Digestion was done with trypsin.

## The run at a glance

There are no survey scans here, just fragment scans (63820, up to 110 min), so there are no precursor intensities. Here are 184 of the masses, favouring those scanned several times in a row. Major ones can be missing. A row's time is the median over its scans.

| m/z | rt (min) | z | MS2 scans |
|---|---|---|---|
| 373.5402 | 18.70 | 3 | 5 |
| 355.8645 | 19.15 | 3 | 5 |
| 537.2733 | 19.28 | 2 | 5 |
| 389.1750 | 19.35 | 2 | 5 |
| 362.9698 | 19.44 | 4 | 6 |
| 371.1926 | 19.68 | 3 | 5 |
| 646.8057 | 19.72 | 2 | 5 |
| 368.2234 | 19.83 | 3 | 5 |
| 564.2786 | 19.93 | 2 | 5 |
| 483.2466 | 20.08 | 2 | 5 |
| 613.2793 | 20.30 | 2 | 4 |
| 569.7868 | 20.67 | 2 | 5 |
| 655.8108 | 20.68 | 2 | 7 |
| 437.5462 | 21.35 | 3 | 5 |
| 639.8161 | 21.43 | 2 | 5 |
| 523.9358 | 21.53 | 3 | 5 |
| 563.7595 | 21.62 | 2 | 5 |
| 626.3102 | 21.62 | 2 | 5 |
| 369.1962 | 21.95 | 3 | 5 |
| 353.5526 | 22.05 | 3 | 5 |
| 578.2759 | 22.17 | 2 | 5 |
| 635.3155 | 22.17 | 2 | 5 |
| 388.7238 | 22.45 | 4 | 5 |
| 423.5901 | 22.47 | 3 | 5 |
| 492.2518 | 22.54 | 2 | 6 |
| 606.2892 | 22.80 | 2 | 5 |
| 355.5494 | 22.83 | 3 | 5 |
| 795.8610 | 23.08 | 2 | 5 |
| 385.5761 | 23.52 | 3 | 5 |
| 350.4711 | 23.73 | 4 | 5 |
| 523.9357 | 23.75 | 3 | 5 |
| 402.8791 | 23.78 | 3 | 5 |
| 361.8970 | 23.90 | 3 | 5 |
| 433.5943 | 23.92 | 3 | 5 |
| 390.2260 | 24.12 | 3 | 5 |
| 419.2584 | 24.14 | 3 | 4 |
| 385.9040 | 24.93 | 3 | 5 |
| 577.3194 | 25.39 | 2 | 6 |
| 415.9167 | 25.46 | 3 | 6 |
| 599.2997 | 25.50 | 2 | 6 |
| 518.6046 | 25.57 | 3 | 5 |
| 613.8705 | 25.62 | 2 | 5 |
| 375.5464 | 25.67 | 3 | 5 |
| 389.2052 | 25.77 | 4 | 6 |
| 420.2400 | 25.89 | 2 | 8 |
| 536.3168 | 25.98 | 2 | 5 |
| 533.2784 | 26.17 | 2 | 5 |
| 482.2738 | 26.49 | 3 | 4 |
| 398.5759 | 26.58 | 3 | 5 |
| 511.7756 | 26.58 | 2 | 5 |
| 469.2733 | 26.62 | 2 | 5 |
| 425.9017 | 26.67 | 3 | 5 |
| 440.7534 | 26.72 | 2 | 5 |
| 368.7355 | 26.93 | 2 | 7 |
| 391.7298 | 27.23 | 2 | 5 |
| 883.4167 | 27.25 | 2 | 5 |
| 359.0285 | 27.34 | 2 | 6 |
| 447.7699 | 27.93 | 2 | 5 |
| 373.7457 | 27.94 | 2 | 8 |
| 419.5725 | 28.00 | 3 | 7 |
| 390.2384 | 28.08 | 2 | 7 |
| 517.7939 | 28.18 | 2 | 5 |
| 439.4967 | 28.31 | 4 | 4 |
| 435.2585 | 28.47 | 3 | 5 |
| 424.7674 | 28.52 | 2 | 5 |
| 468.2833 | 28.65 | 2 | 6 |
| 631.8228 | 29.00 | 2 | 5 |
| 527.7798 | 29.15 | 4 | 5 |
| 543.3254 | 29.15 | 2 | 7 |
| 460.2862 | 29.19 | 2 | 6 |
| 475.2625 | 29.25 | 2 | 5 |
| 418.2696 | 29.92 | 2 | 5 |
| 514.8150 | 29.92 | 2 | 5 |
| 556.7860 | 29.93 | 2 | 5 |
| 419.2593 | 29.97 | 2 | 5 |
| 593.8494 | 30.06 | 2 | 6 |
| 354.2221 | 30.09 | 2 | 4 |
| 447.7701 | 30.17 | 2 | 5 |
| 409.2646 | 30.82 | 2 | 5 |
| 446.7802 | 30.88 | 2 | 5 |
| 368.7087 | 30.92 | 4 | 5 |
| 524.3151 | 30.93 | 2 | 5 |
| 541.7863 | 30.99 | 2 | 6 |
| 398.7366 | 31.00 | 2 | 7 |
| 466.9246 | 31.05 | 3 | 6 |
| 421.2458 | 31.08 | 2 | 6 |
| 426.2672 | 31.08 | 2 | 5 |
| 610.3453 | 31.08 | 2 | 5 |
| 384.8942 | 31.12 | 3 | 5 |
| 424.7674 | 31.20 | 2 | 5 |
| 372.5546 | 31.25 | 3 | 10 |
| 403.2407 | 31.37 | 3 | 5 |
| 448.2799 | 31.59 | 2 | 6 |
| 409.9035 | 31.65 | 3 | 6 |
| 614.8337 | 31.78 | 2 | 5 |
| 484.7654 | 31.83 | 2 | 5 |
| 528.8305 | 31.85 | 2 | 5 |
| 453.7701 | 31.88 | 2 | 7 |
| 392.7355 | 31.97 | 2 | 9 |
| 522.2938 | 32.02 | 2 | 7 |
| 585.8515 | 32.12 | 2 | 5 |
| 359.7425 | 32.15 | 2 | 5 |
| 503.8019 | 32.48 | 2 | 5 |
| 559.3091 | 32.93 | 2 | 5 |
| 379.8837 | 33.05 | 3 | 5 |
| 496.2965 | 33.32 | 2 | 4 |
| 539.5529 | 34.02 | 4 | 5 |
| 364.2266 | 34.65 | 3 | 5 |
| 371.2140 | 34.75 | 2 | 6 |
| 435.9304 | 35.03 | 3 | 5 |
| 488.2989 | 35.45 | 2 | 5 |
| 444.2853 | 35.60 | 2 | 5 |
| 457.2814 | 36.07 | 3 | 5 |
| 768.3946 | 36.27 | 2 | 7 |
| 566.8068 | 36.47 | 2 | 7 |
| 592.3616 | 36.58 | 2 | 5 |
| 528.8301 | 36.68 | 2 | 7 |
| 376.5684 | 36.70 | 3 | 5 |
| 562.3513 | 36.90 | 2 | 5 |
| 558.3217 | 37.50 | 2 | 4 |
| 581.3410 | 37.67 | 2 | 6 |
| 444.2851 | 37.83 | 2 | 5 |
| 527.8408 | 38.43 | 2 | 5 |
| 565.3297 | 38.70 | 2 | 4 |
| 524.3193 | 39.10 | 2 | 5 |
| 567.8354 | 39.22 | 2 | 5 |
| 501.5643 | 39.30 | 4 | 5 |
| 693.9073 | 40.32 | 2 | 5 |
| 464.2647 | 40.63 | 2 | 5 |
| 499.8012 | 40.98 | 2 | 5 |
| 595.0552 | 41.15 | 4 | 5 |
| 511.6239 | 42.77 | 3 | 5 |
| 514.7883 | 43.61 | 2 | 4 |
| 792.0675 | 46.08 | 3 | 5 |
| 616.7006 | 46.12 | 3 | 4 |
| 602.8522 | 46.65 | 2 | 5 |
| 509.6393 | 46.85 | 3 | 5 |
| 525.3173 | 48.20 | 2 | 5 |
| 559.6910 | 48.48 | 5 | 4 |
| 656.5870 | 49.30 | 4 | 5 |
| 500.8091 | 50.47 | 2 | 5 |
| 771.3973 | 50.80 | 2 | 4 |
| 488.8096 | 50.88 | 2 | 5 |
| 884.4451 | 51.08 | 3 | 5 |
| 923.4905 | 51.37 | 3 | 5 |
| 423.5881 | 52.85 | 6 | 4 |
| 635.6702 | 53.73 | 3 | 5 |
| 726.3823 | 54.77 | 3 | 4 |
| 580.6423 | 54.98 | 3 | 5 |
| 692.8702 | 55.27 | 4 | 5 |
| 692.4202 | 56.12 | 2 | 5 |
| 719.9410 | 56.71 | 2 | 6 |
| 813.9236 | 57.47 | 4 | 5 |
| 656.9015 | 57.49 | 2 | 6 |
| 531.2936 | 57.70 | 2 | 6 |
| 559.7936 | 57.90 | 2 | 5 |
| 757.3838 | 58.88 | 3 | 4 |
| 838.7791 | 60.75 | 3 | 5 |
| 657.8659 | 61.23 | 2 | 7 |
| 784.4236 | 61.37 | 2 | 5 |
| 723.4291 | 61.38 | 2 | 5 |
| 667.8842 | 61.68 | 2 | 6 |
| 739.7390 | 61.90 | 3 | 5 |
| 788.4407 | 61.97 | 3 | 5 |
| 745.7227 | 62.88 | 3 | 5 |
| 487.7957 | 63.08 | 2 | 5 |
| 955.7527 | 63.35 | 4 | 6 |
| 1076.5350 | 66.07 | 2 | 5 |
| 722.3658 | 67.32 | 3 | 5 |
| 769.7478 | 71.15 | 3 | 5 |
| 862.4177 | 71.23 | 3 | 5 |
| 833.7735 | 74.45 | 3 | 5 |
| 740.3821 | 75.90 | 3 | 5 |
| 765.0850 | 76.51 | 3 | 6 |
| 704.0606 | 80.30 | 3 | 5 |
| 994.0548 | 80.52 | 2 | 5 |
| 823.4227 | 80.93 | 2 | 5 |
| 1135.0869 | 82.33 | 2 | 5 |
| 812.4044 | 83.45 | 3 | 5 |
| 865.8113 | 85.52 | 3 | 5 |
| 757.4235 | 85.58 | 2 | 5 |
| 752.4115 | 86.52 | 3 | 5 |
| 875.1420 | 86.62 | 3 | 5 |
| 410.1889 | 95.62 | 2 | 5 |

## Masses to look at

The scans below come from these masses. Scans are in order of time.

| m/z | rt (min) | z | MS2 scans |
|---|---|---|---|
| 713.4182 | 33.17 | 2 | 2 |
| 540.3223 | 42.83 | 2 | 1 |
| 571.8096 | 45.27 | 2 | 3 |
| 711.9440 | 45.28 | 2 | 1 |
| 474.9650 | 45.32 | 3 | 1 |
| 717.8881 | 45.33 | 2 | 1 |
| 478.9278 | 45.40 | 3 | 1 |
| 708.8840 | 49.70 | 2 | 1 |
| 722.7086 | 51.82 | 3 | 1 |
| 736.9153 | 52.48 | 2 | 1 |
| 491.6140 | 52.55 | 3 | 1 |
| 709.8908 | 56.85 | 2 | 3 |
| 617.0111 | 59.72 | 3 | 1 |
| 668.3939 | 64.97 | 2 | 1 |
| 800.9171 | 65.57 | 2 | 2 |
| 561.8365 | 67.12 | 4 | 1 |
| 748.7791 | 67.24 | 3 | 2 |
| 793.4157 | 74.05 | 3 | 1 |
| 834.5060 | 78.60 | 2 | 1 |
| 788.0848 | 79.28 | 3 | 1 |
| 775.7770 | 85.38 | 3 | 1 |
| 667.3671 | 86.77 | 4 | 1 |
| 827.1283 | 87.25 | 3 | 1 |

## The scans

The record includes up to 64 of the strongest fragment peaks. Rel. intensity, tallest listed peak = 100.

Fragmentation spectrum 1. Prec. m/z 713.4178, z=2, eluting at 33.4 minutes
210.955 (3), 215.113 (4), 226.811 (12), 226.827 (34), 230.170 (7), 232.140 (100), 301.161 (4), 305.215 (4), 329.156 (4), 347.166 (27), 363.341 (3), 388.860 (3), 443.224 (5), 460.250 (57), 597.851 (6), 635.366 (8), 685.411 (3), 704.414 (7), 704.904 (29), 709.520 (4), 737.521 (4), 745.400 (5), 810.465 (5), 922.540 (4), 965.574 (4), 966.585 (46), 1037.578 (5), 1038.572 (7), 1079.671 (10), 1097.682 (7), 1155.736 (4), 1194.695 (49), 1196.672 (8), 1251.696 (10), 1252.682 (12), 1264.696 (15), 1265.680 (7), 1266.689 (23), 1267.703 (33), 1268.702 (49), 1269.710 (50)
Identified fragments:
  232.140 y2
  460.250 y4
  1194.695 b5
  966.585 b3
  704.904 prec-NH3++
  347.166 y3
  1079.671 b4
  704.414 prec-H2O++
  597.851 b5++
  443.224 y4-NH3
  329.156 y3-H2O
  709.520 a1
  215.113 y2-NH3
  737.521 b1
  305.215 whole tag
Ranked matches:
* [TMTpro]-K[TMTpro]NDIN[Deamidated]GR | high

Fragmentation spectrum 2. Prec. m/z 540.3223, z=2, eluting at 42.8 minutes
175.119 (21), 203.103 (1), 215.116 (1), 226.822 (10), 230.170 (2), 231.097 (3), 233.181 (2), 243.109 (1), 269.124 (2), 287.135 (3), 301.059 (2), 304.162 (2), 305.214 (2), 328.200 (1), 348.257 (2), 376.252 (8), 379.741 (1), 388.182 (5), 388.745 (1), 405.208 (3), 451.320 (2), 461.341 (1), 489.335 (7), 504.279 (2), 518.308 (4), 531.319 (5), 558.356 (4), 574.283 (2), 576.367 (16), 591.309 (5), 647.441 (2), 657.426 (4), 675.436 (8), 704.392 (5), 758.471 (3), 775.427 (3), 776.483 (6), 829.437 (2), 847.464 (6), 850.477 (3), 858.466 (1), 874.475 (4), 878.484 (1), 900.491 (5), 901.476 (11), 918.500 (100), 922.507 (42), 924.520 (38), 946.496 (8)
Identified fragments:
  175.119 y1
  576.367 b3
  376.252 b1
  675.436 b4
  489.335 b2
  776.483 b5
  388.182 y3-NH3
  531.319 prec-H2O++
  591.309 y5
  704.392 y6
  657.426 b4-H2O
  558.356 b3-H2O
  758.471 b5-H2O
  287.135 y2-NH3
  405.208 y3
  647.441 a4
  305.214 whole tag
  348.257 a1
  304.162 y2
  504.279 y4
  574.283 y5-NH3
  461.341 a2
Ranked matches:
* [TMTpro]-AISVTER | high

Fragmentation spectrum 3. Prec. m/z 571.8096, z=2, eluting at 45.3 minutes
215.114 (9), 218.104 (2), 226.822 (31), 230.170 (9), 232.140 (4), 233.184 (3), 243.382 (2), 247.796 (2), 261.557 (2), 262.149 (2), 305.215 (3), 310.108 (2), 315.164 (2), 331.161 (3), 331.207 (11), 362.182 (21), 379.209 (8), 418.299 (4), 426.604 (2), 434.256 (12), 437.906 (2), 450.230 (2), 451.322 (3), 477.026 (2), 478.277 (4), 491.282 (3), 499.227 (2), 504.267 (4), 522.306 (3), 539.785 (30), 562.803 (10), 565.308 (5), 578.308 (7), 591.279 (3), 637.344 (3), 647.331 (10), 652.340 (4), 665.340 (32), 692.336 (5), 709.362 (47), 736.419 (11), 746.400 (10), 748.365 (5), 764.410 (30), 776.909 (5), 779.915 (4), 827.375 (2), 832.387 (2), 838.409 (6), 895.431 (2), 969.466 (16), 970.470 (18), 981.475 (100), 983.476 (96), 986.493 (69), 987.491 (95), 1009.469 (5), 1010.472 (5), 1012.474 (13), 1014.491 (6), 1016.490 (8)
Identified fragments:
  709.362 y7
  665.340 b4
  764.410 b5
  362.182 y3-NH3
  434.256 b1
  736.419 a5
  647.331 b4-H2O
  562.803 prec-H2O++
  746.400 b5-H2O
  215.114 y2-NH3
  379.209 y3
  578.308 b3
  565.308 y5
  692.336 y7-NH3
  232.140 y2
  478.277 y4
  652.340 y6
  637.344 a4
  305.215 whole tag
  491.282 b2
  331.161 int. GSSV
Ranked matches:
* [TMTpro]-EGSSVFGR | high

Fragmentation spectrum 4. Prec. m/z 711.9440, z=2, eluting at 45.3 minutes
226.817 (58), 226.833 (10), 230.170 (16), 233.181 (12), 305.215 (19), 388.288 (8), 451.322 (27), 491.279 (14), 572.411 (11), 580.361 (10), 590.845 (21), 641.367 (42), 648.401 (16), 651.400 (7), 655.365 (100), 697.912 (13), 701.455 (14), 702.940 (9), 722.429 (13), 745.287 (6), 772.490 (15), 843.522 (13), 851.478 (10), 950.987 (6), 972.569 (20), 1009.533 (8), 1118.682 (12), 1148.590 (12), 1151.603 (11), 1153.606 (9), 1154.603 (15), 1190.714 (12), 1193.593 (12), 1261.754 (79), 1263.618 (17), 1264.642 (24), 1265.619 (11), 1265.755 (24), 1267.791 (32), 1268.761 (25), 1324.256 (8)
Identified fragments:
  451.322 y1
  972.569 b7
  305.215 whole tag
  772.490 b5
  843.522 b6
  580.361 y2
  702.940 prec-H2O++
  651.400 y3
Ranked matches:
* [TMTpro]-SLGLPAEK[TMTpro] | fairly high

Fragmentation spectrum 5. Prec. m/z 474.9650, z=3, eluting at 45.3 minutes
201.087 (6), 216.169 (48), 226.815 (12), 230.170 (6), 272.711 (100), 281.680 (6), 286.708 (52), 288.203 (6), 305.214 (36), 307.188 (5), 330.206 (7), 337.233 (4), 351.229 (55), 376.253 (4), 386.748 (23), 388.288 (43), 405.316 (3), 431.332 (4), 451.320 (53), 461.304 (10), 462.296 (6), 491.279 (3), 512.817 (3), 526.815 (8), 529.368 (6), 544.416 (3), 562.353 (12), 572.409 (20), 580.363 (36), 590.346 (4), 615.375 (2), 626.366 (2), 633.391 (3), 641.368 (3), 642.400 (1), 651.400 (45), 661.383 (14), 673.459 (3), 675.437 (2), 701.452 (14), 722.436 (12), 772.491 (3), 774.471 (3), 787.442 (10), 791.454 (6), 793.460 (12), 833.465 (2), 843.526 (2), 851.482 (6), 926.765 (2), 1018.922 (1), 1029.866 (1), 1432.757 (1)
Same neutral mass as scan 4, in a different charge state and at about the same time. Shared peaks include scan 4's b5, b6, y1, y2 and y3.
Identified fragments:
  451.320 y1
  651.400 y3
  580.363 y2
  305.214 whole tag
  562.353 b3
  281.680 y2-H2O++
  772.491 b5
  633.391 y3-H2O
  675.437 b4
  843.526 b6
Ranked matches:
* [TMTpro]-SLGLPAEK[TMTpro] | high

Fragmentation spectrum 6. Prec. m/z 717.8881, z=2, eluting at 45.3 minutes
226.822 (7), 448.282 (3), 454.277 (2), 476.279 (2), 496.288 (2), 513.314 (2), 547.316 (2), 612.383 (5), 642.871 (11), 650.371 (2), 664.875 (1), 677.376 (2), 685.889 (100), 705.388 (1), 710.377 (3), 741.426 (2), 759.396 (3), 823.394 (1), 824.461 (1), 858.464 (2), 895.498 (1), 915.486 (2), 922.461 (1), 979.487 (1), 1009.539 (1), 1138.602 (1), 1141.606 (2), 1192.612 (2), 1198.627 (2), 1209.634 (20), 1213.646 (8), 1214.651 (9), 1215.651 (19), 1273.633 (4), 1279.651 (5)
Identified fragments:
  685.889 prec-CH4SO++
  612.383 y6
  759.396 b5-CH4SO
  448.282 a2
  496.288 y5-NH3
  513.314 y5
  858.464 b6-CH4SO
  915.486 b7-CH4SO
  476.279 b2
  547.316 b3
  741.426 y7
  824.461 y8-CH4SO
  823.394 b5
  922.461 b6
  895.498 y9-CH4SO
  1009.539 y10-CH4SO
  979.487 b7
Ranked matches:
* [TMTpro]-GNAM[Oxidation]EVGPLAR | fairly high

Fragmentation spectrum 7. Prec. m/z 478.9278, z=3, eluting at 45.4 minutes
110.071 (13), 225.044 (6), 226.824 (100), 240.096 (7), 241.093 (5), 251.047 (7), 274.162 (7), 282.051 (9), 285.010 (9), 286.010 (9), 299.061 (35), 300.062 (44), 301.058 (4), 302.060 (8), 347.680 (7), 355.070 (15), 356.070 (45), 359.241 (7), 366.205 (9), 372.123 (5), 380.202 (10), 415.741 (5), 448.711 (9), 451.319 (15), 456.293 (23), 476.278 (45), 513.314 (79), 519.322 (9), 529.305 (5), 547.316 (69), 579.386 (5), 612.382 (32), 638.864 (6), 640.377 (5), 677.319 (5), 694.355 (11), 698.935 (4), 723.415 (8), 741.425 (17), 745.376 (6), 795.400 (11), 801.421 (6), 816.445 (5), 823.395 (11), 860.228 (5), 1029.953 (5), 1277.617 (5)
The same neutral mass as scan 6, in a different charge state and at about the same time. Recurring here: scan 6's b2, b3, b5, y5, y6 and y7.
Identified fragments:
  513.314 y5
  547.316 b3
  476.278 b2
  612.382 y6
  456.293 y4
  741.425 y7
  823.395 b5
  694.355 b4
  795.400 a5
  519.322 a3
  723.415 y7-H2O
  359.241 y3
  677.319 b4-NH3
  529.305 b3-H2O
Ranked matches:
* [TMTpro]-GNAM[Oxidation]EVGPLAR | high

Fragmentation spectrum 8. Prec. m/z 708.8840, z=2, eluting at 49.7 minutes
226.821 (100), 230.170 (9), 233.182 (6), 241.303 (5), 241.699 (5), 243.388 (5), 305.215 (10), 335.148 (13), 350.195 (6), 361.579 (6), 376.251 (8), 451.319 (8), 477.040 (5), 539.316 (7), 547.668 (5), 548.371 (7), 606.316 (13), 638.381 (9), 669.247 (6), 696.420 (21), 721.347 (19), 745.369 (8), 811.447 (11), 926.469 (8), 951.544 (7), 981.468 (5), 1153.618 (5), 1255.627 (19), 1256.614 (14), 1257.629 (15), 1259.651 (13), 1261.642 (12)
Identified fragments:
  696.420 y4
  721.347 b3
  606.316 b2
  811.447 y5
  305.215 whole tag
  451.319 y1
  926.469 y6
Ranked matches:
* [TMTpro]-WDN[Deamidated]GTSK[TMTpro] | high

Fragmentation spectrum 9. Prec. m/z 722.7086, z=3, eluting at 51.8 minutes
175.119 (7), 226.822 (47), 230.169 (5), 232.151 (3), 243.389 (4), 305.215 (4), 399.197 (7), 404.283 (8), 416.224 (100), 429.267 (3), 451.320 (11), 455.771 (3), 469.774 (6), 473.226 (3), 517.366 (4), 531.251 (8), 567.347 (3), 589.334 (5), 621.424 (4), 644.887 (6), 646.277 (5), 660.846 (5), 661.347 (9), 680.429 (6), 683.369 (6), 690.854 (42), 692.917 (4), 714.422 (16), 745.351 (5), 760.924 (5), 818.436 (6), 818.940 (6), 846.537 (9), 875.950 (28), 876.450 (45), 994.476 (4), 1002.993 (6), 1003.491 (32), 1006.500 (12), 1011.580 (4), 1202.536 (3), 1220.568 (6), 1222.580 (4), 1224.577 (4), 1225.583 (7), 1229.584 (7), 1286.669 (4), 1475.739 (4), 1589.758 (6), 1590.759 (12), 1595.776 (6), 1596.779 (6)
Identified fragments:
  416.224 y4
  876.450 b14++ isotope
  875.950 b14++
  531.251 y5
  175.119 y1
  399.197 y4-NH3
  818.940 b13++ isotope
  469.774 b6++
  818.436 b13++
  683.369 b4
  760.924 b12++
  646.277 y6
  305.215 whole tag
Ranked matches:
* [TMTpro]-AYSGVRPLVASDDDPSGR | fairly high

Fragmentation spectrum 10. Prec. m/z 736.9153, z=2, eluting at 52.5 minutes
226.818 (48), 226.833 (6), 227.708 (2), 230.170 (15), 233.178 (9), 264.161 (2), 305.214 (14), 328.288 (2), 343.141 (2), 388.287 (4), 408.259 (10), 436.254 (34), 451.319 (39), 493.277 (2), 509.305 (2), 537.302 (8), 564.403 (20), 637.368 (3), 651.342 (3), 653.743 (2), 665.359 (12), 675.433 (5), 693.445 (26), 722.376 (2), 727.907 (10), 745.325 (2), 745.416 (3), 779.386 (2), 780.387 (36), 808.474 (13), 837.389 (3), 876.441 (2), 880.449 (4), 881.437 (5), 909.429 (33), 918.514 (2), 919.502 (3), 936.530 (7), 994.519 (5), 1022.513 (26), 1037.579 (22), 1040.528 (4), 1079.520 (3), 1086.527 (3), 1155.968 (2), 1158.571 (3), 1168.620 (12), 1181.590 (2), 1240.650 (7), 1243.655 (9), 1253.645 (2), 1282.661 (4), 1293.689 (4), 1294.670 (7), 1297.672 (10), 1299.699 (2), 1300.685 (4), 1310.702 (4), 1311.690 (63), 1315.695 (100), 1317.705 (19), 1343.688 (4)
Identified fragments:
  451.319 y1
  780.387 b4
  436.254 b1
  909.429 b5
  1022.513 b6
  693.445 y3
  1037.579 y6
  564.403 y2
  305.214 whole tag
  808.474 y4
  665.359 b3
  408.259 a1
  727.907 prec-H2O++
  537.302 b2
  936.530 y5
  881.437 a5
  675.433 y3-H2O
  994.519 a6
  919.502 y5-NH3
  637.368 a3
  918.514 y5-H2O
  509.305 a2
Ranked matches:
* [TMTpro]-MTQDELK[TMTpro] | high

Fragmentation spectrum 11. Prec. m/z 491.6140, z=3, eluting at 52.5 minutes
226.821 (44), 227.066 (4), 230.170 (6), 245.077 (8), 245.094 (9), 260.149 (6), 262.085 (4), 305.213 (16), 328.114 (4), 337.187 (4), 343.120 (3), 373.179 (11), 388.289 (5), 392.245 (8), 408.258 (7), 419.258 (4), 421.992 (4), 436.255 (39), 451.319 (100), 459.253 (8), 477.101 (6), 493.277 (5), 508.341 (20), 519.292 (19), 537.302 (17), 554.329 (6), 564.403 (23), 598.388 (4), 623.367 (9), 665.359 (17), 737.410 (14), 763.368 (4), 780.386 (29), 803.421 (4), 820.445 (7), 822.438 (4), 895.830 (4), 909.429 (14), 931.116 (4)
Same neutral mass as scan 10, at another charge and at about the same time. Recurring here: scan 10's b1, b2, b3, b4, b5, y1 and y2.
Identified fragments:
  451.319 y1
  436.255 b1
  780.386 b4
  564.403 y2
  519.292 y6++
  537.302 b2
  665.359 b3
  305.213 whole tag
  909.429 b5
  245.077 int. DE
  408.258 a1
  227.066 int. DE-H2O
Ranked matches:
* [TMTpro]-MTQDELK[TMTpro] | high

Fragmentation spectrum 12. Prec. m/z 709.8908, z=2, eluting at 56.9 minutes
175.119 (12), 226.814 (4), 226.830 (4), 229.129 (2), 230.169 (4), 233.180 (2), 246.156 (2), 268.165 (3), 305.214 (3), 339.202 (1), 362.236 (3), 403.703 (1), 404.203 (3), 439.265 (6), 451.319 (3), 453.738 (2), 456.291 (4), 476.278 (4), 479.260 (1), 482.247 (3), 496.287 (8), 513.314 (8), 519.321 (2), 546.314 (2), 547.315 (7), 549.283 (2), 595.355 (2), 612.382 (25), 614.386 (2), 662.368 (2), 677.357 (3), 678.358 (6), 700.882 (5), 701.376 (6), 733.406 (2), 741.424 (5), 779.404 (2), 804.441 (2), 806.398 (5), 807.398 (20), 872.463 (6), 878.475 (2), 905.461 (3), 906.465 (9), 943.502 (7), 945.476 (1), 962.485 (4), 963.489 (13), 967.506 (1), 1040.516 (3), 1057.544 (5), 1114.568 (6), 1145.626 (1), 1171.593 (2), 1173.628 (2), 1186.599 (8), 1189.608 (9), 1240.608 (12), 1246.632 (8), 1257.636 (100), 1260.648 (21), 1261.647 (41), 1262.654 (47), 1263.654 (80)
Compared with scan 7, this peptide measures about 15.99 Da lighter. Recurring here: that scan's b2, b3, y4, y5, y6 and y7. Shifted by that mass: scan 7's b4 to 678.358, b5 to 807.398.
Identified fragments:
  612.382 y6
  807.398 b5
  963.489 b7
  175.119 y1
  906.465 b6
  513.314 y5
  496.287 y5-NH3
  547.315 b3
  943.502 y9
  678.358 b4
  872.463 y8
  439.265 y4-NH3
  701.376 prec-NH3++
  741.424 y7
  1057.544 y10
  700.882 prec-H2O++
  456.291 y4
  476.278 b2
  1040.516 y10-NH3
  362.236 b1
  305.214 whole tag
  268.165 int. GPL
  779.404 a5
  595.355 y6-NH3
  229.129 y2-NH3
  519.321 a3
  878.475 a6
  246.156 y2
  1173.628 b9
  339.202 int. GPLA
  945.476 b7-H2O
  1145.626 a9
Ranked matches:
* [TMTpro]-GNAMEVGPLAR | high

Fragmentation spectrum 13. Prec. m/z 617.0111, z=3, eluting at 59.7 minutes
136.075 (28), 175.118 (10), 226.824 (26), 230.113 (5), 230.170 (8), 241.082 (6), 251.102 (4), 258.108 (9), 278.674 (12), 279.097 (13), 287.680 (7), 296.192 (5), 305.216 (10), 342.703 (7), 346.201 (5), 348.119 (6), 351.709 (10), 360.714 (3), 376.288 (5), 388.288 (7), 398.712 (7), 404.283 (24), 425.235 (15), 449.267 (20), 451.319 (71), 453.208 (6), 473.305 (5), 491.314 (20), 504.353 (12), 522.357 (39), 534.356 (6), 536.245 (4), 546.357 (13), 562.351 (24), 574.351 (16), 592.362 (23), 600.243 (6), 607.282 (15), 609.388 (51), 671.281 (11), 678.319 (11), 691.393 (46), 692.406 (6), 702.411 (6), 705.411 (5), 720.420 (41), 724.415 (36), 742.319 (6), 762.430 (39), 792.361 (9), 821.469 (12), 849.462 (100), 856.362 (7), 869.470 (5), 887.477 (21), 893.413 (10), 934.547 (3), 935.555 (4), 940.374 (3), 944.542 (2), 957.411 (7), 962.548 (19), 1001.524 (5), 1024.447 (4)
Identified fragments:
  849.462 b5
  451.319 y1
  609.388 y3
  720.420 b4
  522.357 y2
  724.415 y4
  136.075 Imm-Y
  404.283 b1
  592.362 b3
  887.477 y5
  491.314 b2
  962.548 b6
  574.351 b3-H2O
  279.097 int. YD
  821.469 a5
  305.216 whole tag
  258.108 int. QE
  702.411 b4-H2O
  296.192 y3-H2O++
  869.470 y5-H2O
  473.305 b2-H2O
  376.288 a1
  230.113 int. TQ
  251.102 int. YD-CO
  934.547 a6
  944.542 b6-H2O
Ranked matches:
* [TMTpro]-VSTQEIYDSAK[TMTpro] | high
Likely interfering peptide: [TMTpro]-GSIEAMTNAAM[Oxidation]YDR (3+, m/z 617.30): y1 175.118, b2 449.267, y3 453.208, b3 562.351, y4 600.243, y5 671.281, b4 691.393, y6 742.319, b5 762.430, y7 856.362, y8 957.411

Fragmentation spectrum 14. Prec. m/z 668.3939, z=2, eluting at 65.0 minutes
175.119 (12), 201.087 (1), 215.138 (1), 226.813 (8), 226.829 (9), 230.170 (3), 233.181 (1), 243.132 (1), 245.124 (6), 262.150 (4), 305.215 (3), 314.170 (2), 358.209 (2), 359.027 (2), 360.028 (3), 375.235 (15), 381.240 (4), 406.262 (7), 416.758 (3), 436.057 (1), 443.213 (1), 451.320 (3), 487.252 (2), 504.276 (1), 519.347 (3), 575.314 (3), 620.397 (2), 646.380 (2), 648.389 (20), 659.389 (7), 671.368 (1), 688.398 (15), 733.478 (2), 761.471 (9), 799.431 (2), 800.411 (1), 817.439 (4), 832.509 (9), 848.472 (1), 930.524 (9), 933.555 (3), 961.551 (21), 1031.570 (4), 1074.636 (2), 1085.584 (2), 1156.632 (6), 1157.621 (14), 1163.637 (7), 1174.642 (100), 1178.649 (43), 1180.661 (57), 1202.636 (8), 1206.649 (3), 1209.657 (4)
Identified fragments:
  961.551 b6
  648.389 b3
  375.235 y3
  688.398 y6
  175.119 y1
  761.471 b4
  930.524 y8
  832.509 b5
  406.262 b1
  659.389 prec-H2O++
  245.124 y2-NH3
  817.439 y7
  262.150 y2
  575.314 y5
  519.347 b2
  305.215 whole tag
  933.555 a6
  314.170 int. EIA
  1074.636 b7
  358.209 y3-NH3
  620.397 a3
  733.478 a4
  487.252 y4-NH3
  799.431 y7-H2O
  800.411 y7-NH3
  504.276 y4
  443.213 int. EIAE
  671.368 y6-NH3
Ranked matches:
* [TMTpro]-TLEIAEISR | high

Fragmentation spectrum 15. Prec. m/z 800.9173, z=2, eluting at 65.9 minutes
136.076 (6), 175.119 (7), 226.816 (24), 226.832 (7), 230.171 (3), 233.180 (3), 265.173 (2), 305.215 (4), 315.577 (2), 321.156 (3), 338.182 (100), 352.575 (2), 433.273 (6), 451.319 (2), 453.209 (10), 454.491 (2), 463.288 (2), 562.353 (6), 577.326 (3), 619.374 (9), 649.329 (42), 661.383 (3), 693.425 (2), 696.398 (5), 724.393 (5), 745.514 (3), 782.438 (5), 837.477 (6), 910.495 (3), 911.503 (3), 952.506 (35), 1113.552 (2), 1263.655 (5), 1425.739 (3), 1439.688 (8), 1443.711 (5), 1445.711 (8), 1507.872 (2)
Identified fragments:
  338.182 y2
  649.329 y5
  952.506 b6
  453.209 y3
  175.119 y1
  136.076 Imm-Y
  837.477 b5
  433.273 b1
  696.398 a4
  1263.655 b9
  724.393 b4
  305.215 whole tag
  321.156 y2-NH3
  577.326 b3
Ranked matches:
* [TMTpro]-QSGFLDPVN[Deamidated]YR | high

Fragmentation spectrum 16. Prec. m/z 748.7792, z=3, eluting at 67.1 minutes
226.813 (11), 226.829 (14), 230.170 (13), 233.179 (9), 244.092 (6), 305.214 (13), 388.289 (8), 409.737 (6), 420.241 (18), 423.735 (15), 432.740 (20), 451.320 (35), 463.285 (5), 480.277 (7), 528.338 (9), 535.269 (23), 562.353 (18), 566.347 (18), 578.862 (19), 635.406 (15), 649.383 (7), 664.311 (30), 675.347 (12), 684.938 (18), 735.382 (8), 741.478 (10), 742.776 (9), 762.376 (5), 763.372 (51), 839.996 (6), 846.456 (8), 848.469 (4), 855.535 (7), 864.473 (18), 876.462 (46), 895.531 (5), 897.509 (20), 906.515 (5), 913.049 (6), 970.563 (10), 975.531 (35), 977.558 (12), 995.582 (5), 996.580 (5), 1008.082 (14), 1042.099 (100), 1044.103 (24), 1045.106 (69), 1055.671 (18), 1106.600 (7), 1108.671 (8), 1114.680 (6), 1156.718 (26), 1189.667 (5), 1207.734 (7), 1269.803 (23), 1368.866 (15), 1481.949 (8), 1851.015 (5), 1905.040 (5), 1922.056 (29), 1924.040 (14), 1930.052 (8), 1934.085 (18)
Identified fragments:
  763.372 b4
  876.462 b5
  975.531 b6
  451.320 y1
  664.311 b3
  1156.718 y5
  1269.803 y6
  535.269 b2
  897.509 b11++
  578.862 y5++
  1055.671 y4
  566.347 y2
  420.241 b1
  684.938 y7++
  1368.866 y7
  635.406 y6++
  305.214 whole tag
  741.478 y8++
  742.776 prec-H2O+++
  528.338 y4++
  735.382 a4
  1481.949 y8
  855.535 y10++
  913.049 y11++
  839.996 b10++
  1189.667 b8
  848.469 a5
Ranked matches:
* [TMTpro]-DDEVIVLTGK[TMTpro]DK[TMTpro] | high

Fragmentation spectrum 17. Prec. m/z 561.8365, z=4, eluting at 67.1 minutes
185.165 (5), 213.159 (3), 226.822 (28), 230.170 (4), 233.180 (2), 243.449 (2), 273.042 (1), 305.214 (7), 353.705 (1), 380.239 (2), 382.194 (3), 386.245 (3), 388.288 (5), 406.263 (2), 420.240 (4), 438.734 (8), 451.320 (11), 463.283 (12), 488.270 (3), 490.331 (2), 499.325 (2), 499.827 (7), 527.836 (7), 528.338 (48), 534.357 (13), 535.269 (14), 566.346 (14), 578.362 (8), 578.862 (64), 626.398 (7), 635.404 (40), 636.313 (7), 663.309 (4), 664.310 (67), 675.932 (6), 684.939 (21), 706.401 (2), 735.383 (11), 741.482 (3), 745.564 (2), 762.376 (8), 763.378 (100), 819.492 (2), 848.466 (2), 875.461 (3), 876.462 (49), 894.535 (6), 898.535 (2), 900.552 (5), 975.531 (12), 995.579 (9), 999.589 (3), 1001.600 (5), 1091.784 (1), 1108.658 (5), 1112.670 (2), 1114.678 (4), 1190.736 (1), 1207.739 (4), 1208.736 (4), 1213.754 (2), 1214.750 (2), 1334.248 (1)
Same neutral mass as scan 16, in a different charge state and at about the same time. Recurring here: that scan's b6, y1, y2, y4++, y5++, y6++, y7++ and y8++.
Identified fragments:
  763.378 b4
  664.310 b3
  578.862 y5++
  876.462 b5
  528.338 y4++
  635.404 y6++
  684.939 y7++
  566.346 y2
  535.269 b2
  975.531 b6
  451.320 y1
  735.383 a4
  626.398 y6-H2O++
  305.214 whole tag
  636.313 a3
  499.827 y3++
  675.932 y7-H2O++
  185.165 int. VI-CO
  420.240 b1
  741.482 y8++
  386.245 y5+++
  213.159 int. VI
  706.401 int. TGK[TMTpro]D
  848.466 a5
  490.331 int. GK[TMTpro]
Ranked matches:
* [TMTpro]-DDEVIVLTGK[TMTpro]DK[TMTpro] | high

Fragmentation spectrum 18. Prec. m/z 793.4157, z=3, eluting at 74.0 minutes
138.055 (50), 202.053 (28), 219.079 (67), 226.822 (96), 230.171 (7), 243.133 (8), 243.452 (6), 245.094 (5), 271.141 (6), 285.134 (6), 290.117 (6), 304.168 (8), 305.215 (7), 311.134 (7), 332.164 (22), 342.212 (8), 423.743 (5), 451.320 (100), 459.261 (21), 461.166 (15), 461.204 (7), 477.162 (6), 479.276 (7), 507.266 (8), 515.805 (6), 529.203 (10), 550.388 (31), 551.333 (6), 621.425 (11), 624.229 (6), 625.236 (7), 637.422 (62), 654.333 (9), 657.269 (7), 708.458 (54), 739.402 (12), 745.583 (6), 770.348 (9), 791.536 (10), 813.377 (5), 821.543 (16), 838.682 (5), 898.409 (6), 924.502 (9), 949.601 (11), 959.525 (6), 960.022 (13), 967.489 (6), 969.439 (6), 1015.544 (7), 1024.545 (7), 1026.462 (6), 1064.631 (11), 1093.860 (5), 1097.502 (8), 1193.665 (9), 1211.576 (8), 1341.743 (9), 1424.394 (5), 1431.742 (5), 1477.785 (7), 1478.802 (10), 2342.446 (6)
Identified fragments:
  451.320 y1
  219.079 b2
  637.422 y3
  708.458 y4
  550.388 y2
  332.164 b3
  821.543 y5
  960.022 y16++ isotope
  739.402 y10++
  1064.631 y7
  949.601 y6
  529.203 int. HFED
  770.348 b15-H2O++
  1193.665 y8
  243.133 int. IE
  304.168 a3
  305.215 whole tag
  461.204 b4
  1477.785 y10
  271.141 int. AGAA
  959.525 y16++
  285.134 int. HF
Ranked matches:
* AM[Oxidation]IEAGAAAVHFEDQLASVK[TMTpro] | high

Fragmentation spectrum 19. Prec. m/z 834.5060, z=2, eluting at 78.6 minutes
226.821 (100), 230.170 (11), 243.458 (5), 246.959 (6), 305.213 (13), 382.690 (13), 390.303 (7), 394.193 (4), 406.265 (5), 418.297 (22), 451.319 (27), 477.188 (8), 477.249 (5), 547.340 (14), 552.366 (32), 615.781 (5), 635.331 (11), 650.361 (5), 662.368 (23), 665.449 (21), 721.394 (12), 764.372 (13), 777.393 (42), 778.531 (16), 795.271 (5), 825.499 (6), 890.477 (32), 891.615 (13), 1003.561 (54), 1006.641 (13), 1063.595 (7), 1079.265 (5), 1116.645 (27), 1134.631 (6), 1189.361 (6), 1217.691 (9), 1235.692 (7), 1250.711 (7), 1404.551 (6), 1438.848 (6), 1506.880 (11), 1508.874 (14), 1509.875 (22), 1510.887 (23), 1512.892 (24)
Identified fragments:
  1003.561 b6
  777.393 b4
  890.477 b5
  552.366 y2
  451.319 y1
  1116.645 b7
  662.368 b3
  418.297 b1
  665.449 y3
  778.531 y4
  547.340 b2
  1006.641 y6
  891.615 y5
  305.213 whole tag
  1217.691 b8
  1250.711 y8
  390.303 a1
  825.499 prec-H2O++
Ranked matches:
* [TMTpro]-LEDDILITK[TMTpro] | high

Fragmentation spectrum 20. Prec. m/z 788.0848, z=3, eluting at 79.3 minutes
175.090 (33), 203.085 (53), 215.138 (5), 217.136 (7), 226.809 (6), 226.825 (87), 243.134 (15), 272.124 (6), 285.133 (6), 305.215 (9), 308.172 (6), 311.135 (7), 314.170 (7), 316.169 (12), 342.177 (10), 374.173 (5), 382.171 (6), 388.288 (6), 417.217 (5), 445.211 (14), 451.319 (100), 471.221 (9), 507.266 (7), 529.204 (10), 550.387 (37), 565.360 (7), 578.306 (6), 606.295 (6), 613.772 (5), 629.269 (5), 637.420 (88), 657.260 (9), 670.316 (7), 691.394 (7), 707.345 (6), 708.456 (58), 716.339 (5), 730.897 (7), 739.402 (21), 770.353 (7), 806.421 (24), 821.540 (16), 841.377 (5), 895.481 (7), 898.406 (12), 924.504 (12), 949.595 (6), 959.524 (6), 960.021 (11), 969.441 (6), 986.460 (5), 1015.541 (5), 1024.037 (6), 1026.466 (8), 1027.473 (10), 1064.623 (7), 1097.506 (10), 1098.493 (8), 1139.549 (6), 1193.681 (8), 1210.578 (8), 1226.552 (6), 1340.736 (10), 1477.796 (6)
Against scan 18, the neutral mass is about 15.99 Da lighter. Recurring here: that scan's y3, y4, y5, y6, y7, y10, y10++ and y16++. Shifted by that mass: that scan's b2 to 203.085, b3 to 316.169, b4 to 445.211.
Identified fragments:
  451.319 y1
  637.420 y3
  708.456 y4
  203.085 b2
  550.387 y2
  175.090 a2
  739.402 y10++
  821.540 y5
  243.134 int. IE
  445.211 b4
  316.169 b3
  960.021 y16++ isotope
  529.204 int. HFED
  1340.736 y9
  305.215 whole tag
  1064.623 y7
  314.170 int. IEA
  959.524 y16++
  308.172 int. AVH
  949.595 y6
  1024.037 y17++
  285.133 int. HF
  1477.796 y10
  215.138 int. IE-CO
  417.217 a4
  374.173 int. MIE
Ranked matches:
* AMIEAGAAAVHFEDQLASVK[TMTpro] | high

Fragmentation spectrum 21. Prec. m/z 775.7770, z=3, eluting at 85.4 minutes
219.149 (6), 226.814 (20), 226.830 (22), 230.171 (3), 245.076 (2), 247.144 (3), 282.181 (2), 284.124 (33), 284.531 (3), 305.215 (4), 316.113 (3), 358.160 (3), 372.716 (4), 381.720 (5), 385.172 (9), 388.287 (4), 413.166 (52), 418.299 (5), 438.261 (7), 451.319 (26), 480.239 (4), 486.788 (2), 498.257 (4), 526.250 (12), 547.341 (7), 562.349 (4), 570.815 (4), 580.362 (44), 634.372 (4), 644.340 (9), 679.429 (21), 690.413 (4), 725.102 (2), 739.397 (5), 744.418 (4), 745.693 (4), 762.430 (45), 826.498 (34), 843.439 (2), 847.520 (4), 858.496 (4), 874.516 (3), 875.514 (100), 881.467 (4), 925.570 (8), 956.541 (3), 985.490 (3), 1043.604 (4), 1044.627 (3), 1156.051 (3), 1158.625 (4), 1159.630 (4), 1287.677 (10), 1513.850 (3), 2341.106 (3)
Identified fragments:
  875.514 b5
  413.166 int. PADE
  762.430 b4
  580.362 y2
  826.498 y4
  284.124 int. PAD
  451.319 y1
  679.429 y3
  526.250 int. PADEL
  1287.677 b9
  925.570 y5
  547.341 b2
  219.149 int. VF-CO
  418.299 b1
  847.520 a5
  1159.630 b8 isotope
  1043.604 b7
  744.418 b4-H2O
  562.349 y2-H2O
  858.496 b5-NH3
  305.215 whole tag
  1158.625 b8
  634.372 b3
  358.160 int. DEL
  247.144 int. VF
  316.113 int. ADE
  282.181 int. LPA
  245.076 int. DE
Ranked matches:
* [TMTpro]-IESQLPADELVFVEK[TMTpro] | high

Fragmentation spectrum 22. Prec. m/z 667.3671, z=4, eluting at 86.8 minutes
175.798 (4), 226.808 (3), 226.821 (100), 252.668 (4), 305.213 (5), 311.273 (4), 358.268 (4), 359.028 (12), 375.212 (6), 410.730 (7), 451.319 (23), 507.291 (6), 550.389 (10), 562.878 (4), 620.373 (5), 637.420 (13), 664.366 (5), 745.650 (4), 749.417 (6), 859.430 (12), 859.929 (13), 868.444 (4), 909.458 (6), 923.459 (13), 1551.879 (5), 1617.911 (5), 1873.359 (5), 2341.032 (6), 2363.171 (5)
Compared with scan 20, this peptide measures about 304.21 Da heavier. The peaks in common include scan 20's y1, y2 and y3. Moved by the same mass: scan 20's b2 to 507.291, b3 to 620.373, b4 to 749.417.
Identified fragments:
  451.319 y1
  859.929 b14++ isotope
  923.459 b15++
  637.420 y3
  859.430 b14++
  550.389 y2
  749.417 b4
  507.291 b2
  305.213 whole tag
  620.373 b3
Ranked matches:
* [TMTpro]-AMIEAGAAAVHFEDQLASVK[TMTpro] | fairly high

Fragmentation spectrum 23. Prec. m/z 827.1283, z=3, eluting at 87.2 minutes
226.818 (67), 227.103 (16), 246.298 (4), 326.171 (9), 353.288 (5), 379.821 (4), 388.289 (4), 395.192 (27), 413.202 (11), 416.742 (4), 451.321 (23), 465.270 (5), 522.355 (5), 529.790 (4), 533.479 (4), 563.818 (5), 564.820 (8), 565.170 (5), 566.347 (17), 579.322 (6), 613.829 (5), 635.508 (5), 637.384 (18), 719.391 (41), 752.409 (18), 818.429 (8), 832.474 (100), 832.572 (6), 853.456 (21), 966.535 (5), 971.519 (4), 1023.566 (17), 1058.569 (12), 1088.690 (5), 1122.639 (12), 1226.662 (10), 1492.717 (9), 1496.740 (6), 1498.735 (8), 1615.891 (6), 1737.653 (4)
Identified fragments:
  832.474 b5
  719.391 b4
  451.321 y1
  853.456 y5
  752.409 y4
  637.384 y3
  1023.566 y7
  566.347 y2
  227.103 int. PE
  1122.639 y8
  1058.569 b7
  413.202 int. PEVS
  1226.662 b9-H2O
  326.171 int. DIP
  966.535 y6
Ranked matches:
* [TMTpro]-EGLDIPEVSLVGITDADK[TMTpro] | high

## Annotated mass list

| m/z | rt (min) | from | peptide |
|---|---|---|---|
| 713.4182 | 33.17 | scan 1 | [TMTpro]-K[TMTpro]NDIN[Deamidated]GR |
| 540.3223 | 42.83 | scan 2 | [TMTpro]-AISVTER |
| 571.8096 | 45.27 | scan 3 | [TMTpro]-EGSSVFGR |
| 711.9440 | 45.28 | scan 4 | [TMTpro]-SLGLPAEK[TMTpro] |
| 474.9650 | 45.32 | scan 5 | [TMTpro]-SLGLPAEK[TMTpro] |
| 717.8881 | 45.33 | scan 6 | [TMTpro]-GNAM[Oxidation]EVGPLAR |
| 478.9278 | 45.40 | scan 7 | [TMTpro]-GNAM[Oxidation]EVGPLAR |
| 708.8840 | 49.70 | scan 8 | [TMTpro]-WDN[Deamidated]GTSK[TMTpro] |
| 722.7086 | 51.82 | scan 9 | [TMTpro]-AYSGVRPLVASDDDPSGR |
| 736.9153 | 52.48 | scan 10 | [TMTpro]-MTQDELK[TMTpro] |
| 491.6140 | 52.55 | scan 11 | [TMTpro]-MTQDELK[TMTpro] |
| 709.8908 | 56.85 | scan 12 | [TMTpro]-GNAMEVGPLAR |
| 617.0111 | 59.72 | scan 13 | [TMTpro]-VSTQEIYDSAK[TMTpro] |
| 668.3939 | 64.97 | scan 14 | [TMTpro]-TLEIAEISR |
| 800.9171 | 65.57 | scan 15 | [TMTpro]-QSGFLDPVN[Deamidated]YR |
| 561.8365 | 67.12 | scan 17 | [TMTpro]-DDEVIVLTGK[TMTpro]DK[TMTpro] |
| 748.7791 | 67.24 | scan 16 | [TMTpro]-DDEVIVLTGK[TMTpro]DK[TMTpro] |
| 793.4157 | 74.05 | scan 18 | AM[Oxidation]IEAGAAAVHFEDQLASVK[TMTpro] |
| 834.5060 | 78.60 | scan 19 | [TMTpro]-LEDDILITK[TMTpro] |
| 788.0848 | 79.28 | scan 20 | AMIEAGAAAVHFEDQLASVK[TMTpro] |
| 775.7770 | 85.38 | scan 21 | [TMTpro]-IESQLPADELVFVEK[TMTpro] |
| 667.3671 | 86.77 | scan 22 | [TMTpro]-AMIEAGAAAVHFEDQLASVK[TMTpro] |
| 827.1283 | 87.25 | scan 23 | [TMTpro]-EGLDIPEVSLVGITDADK[TMTpro] |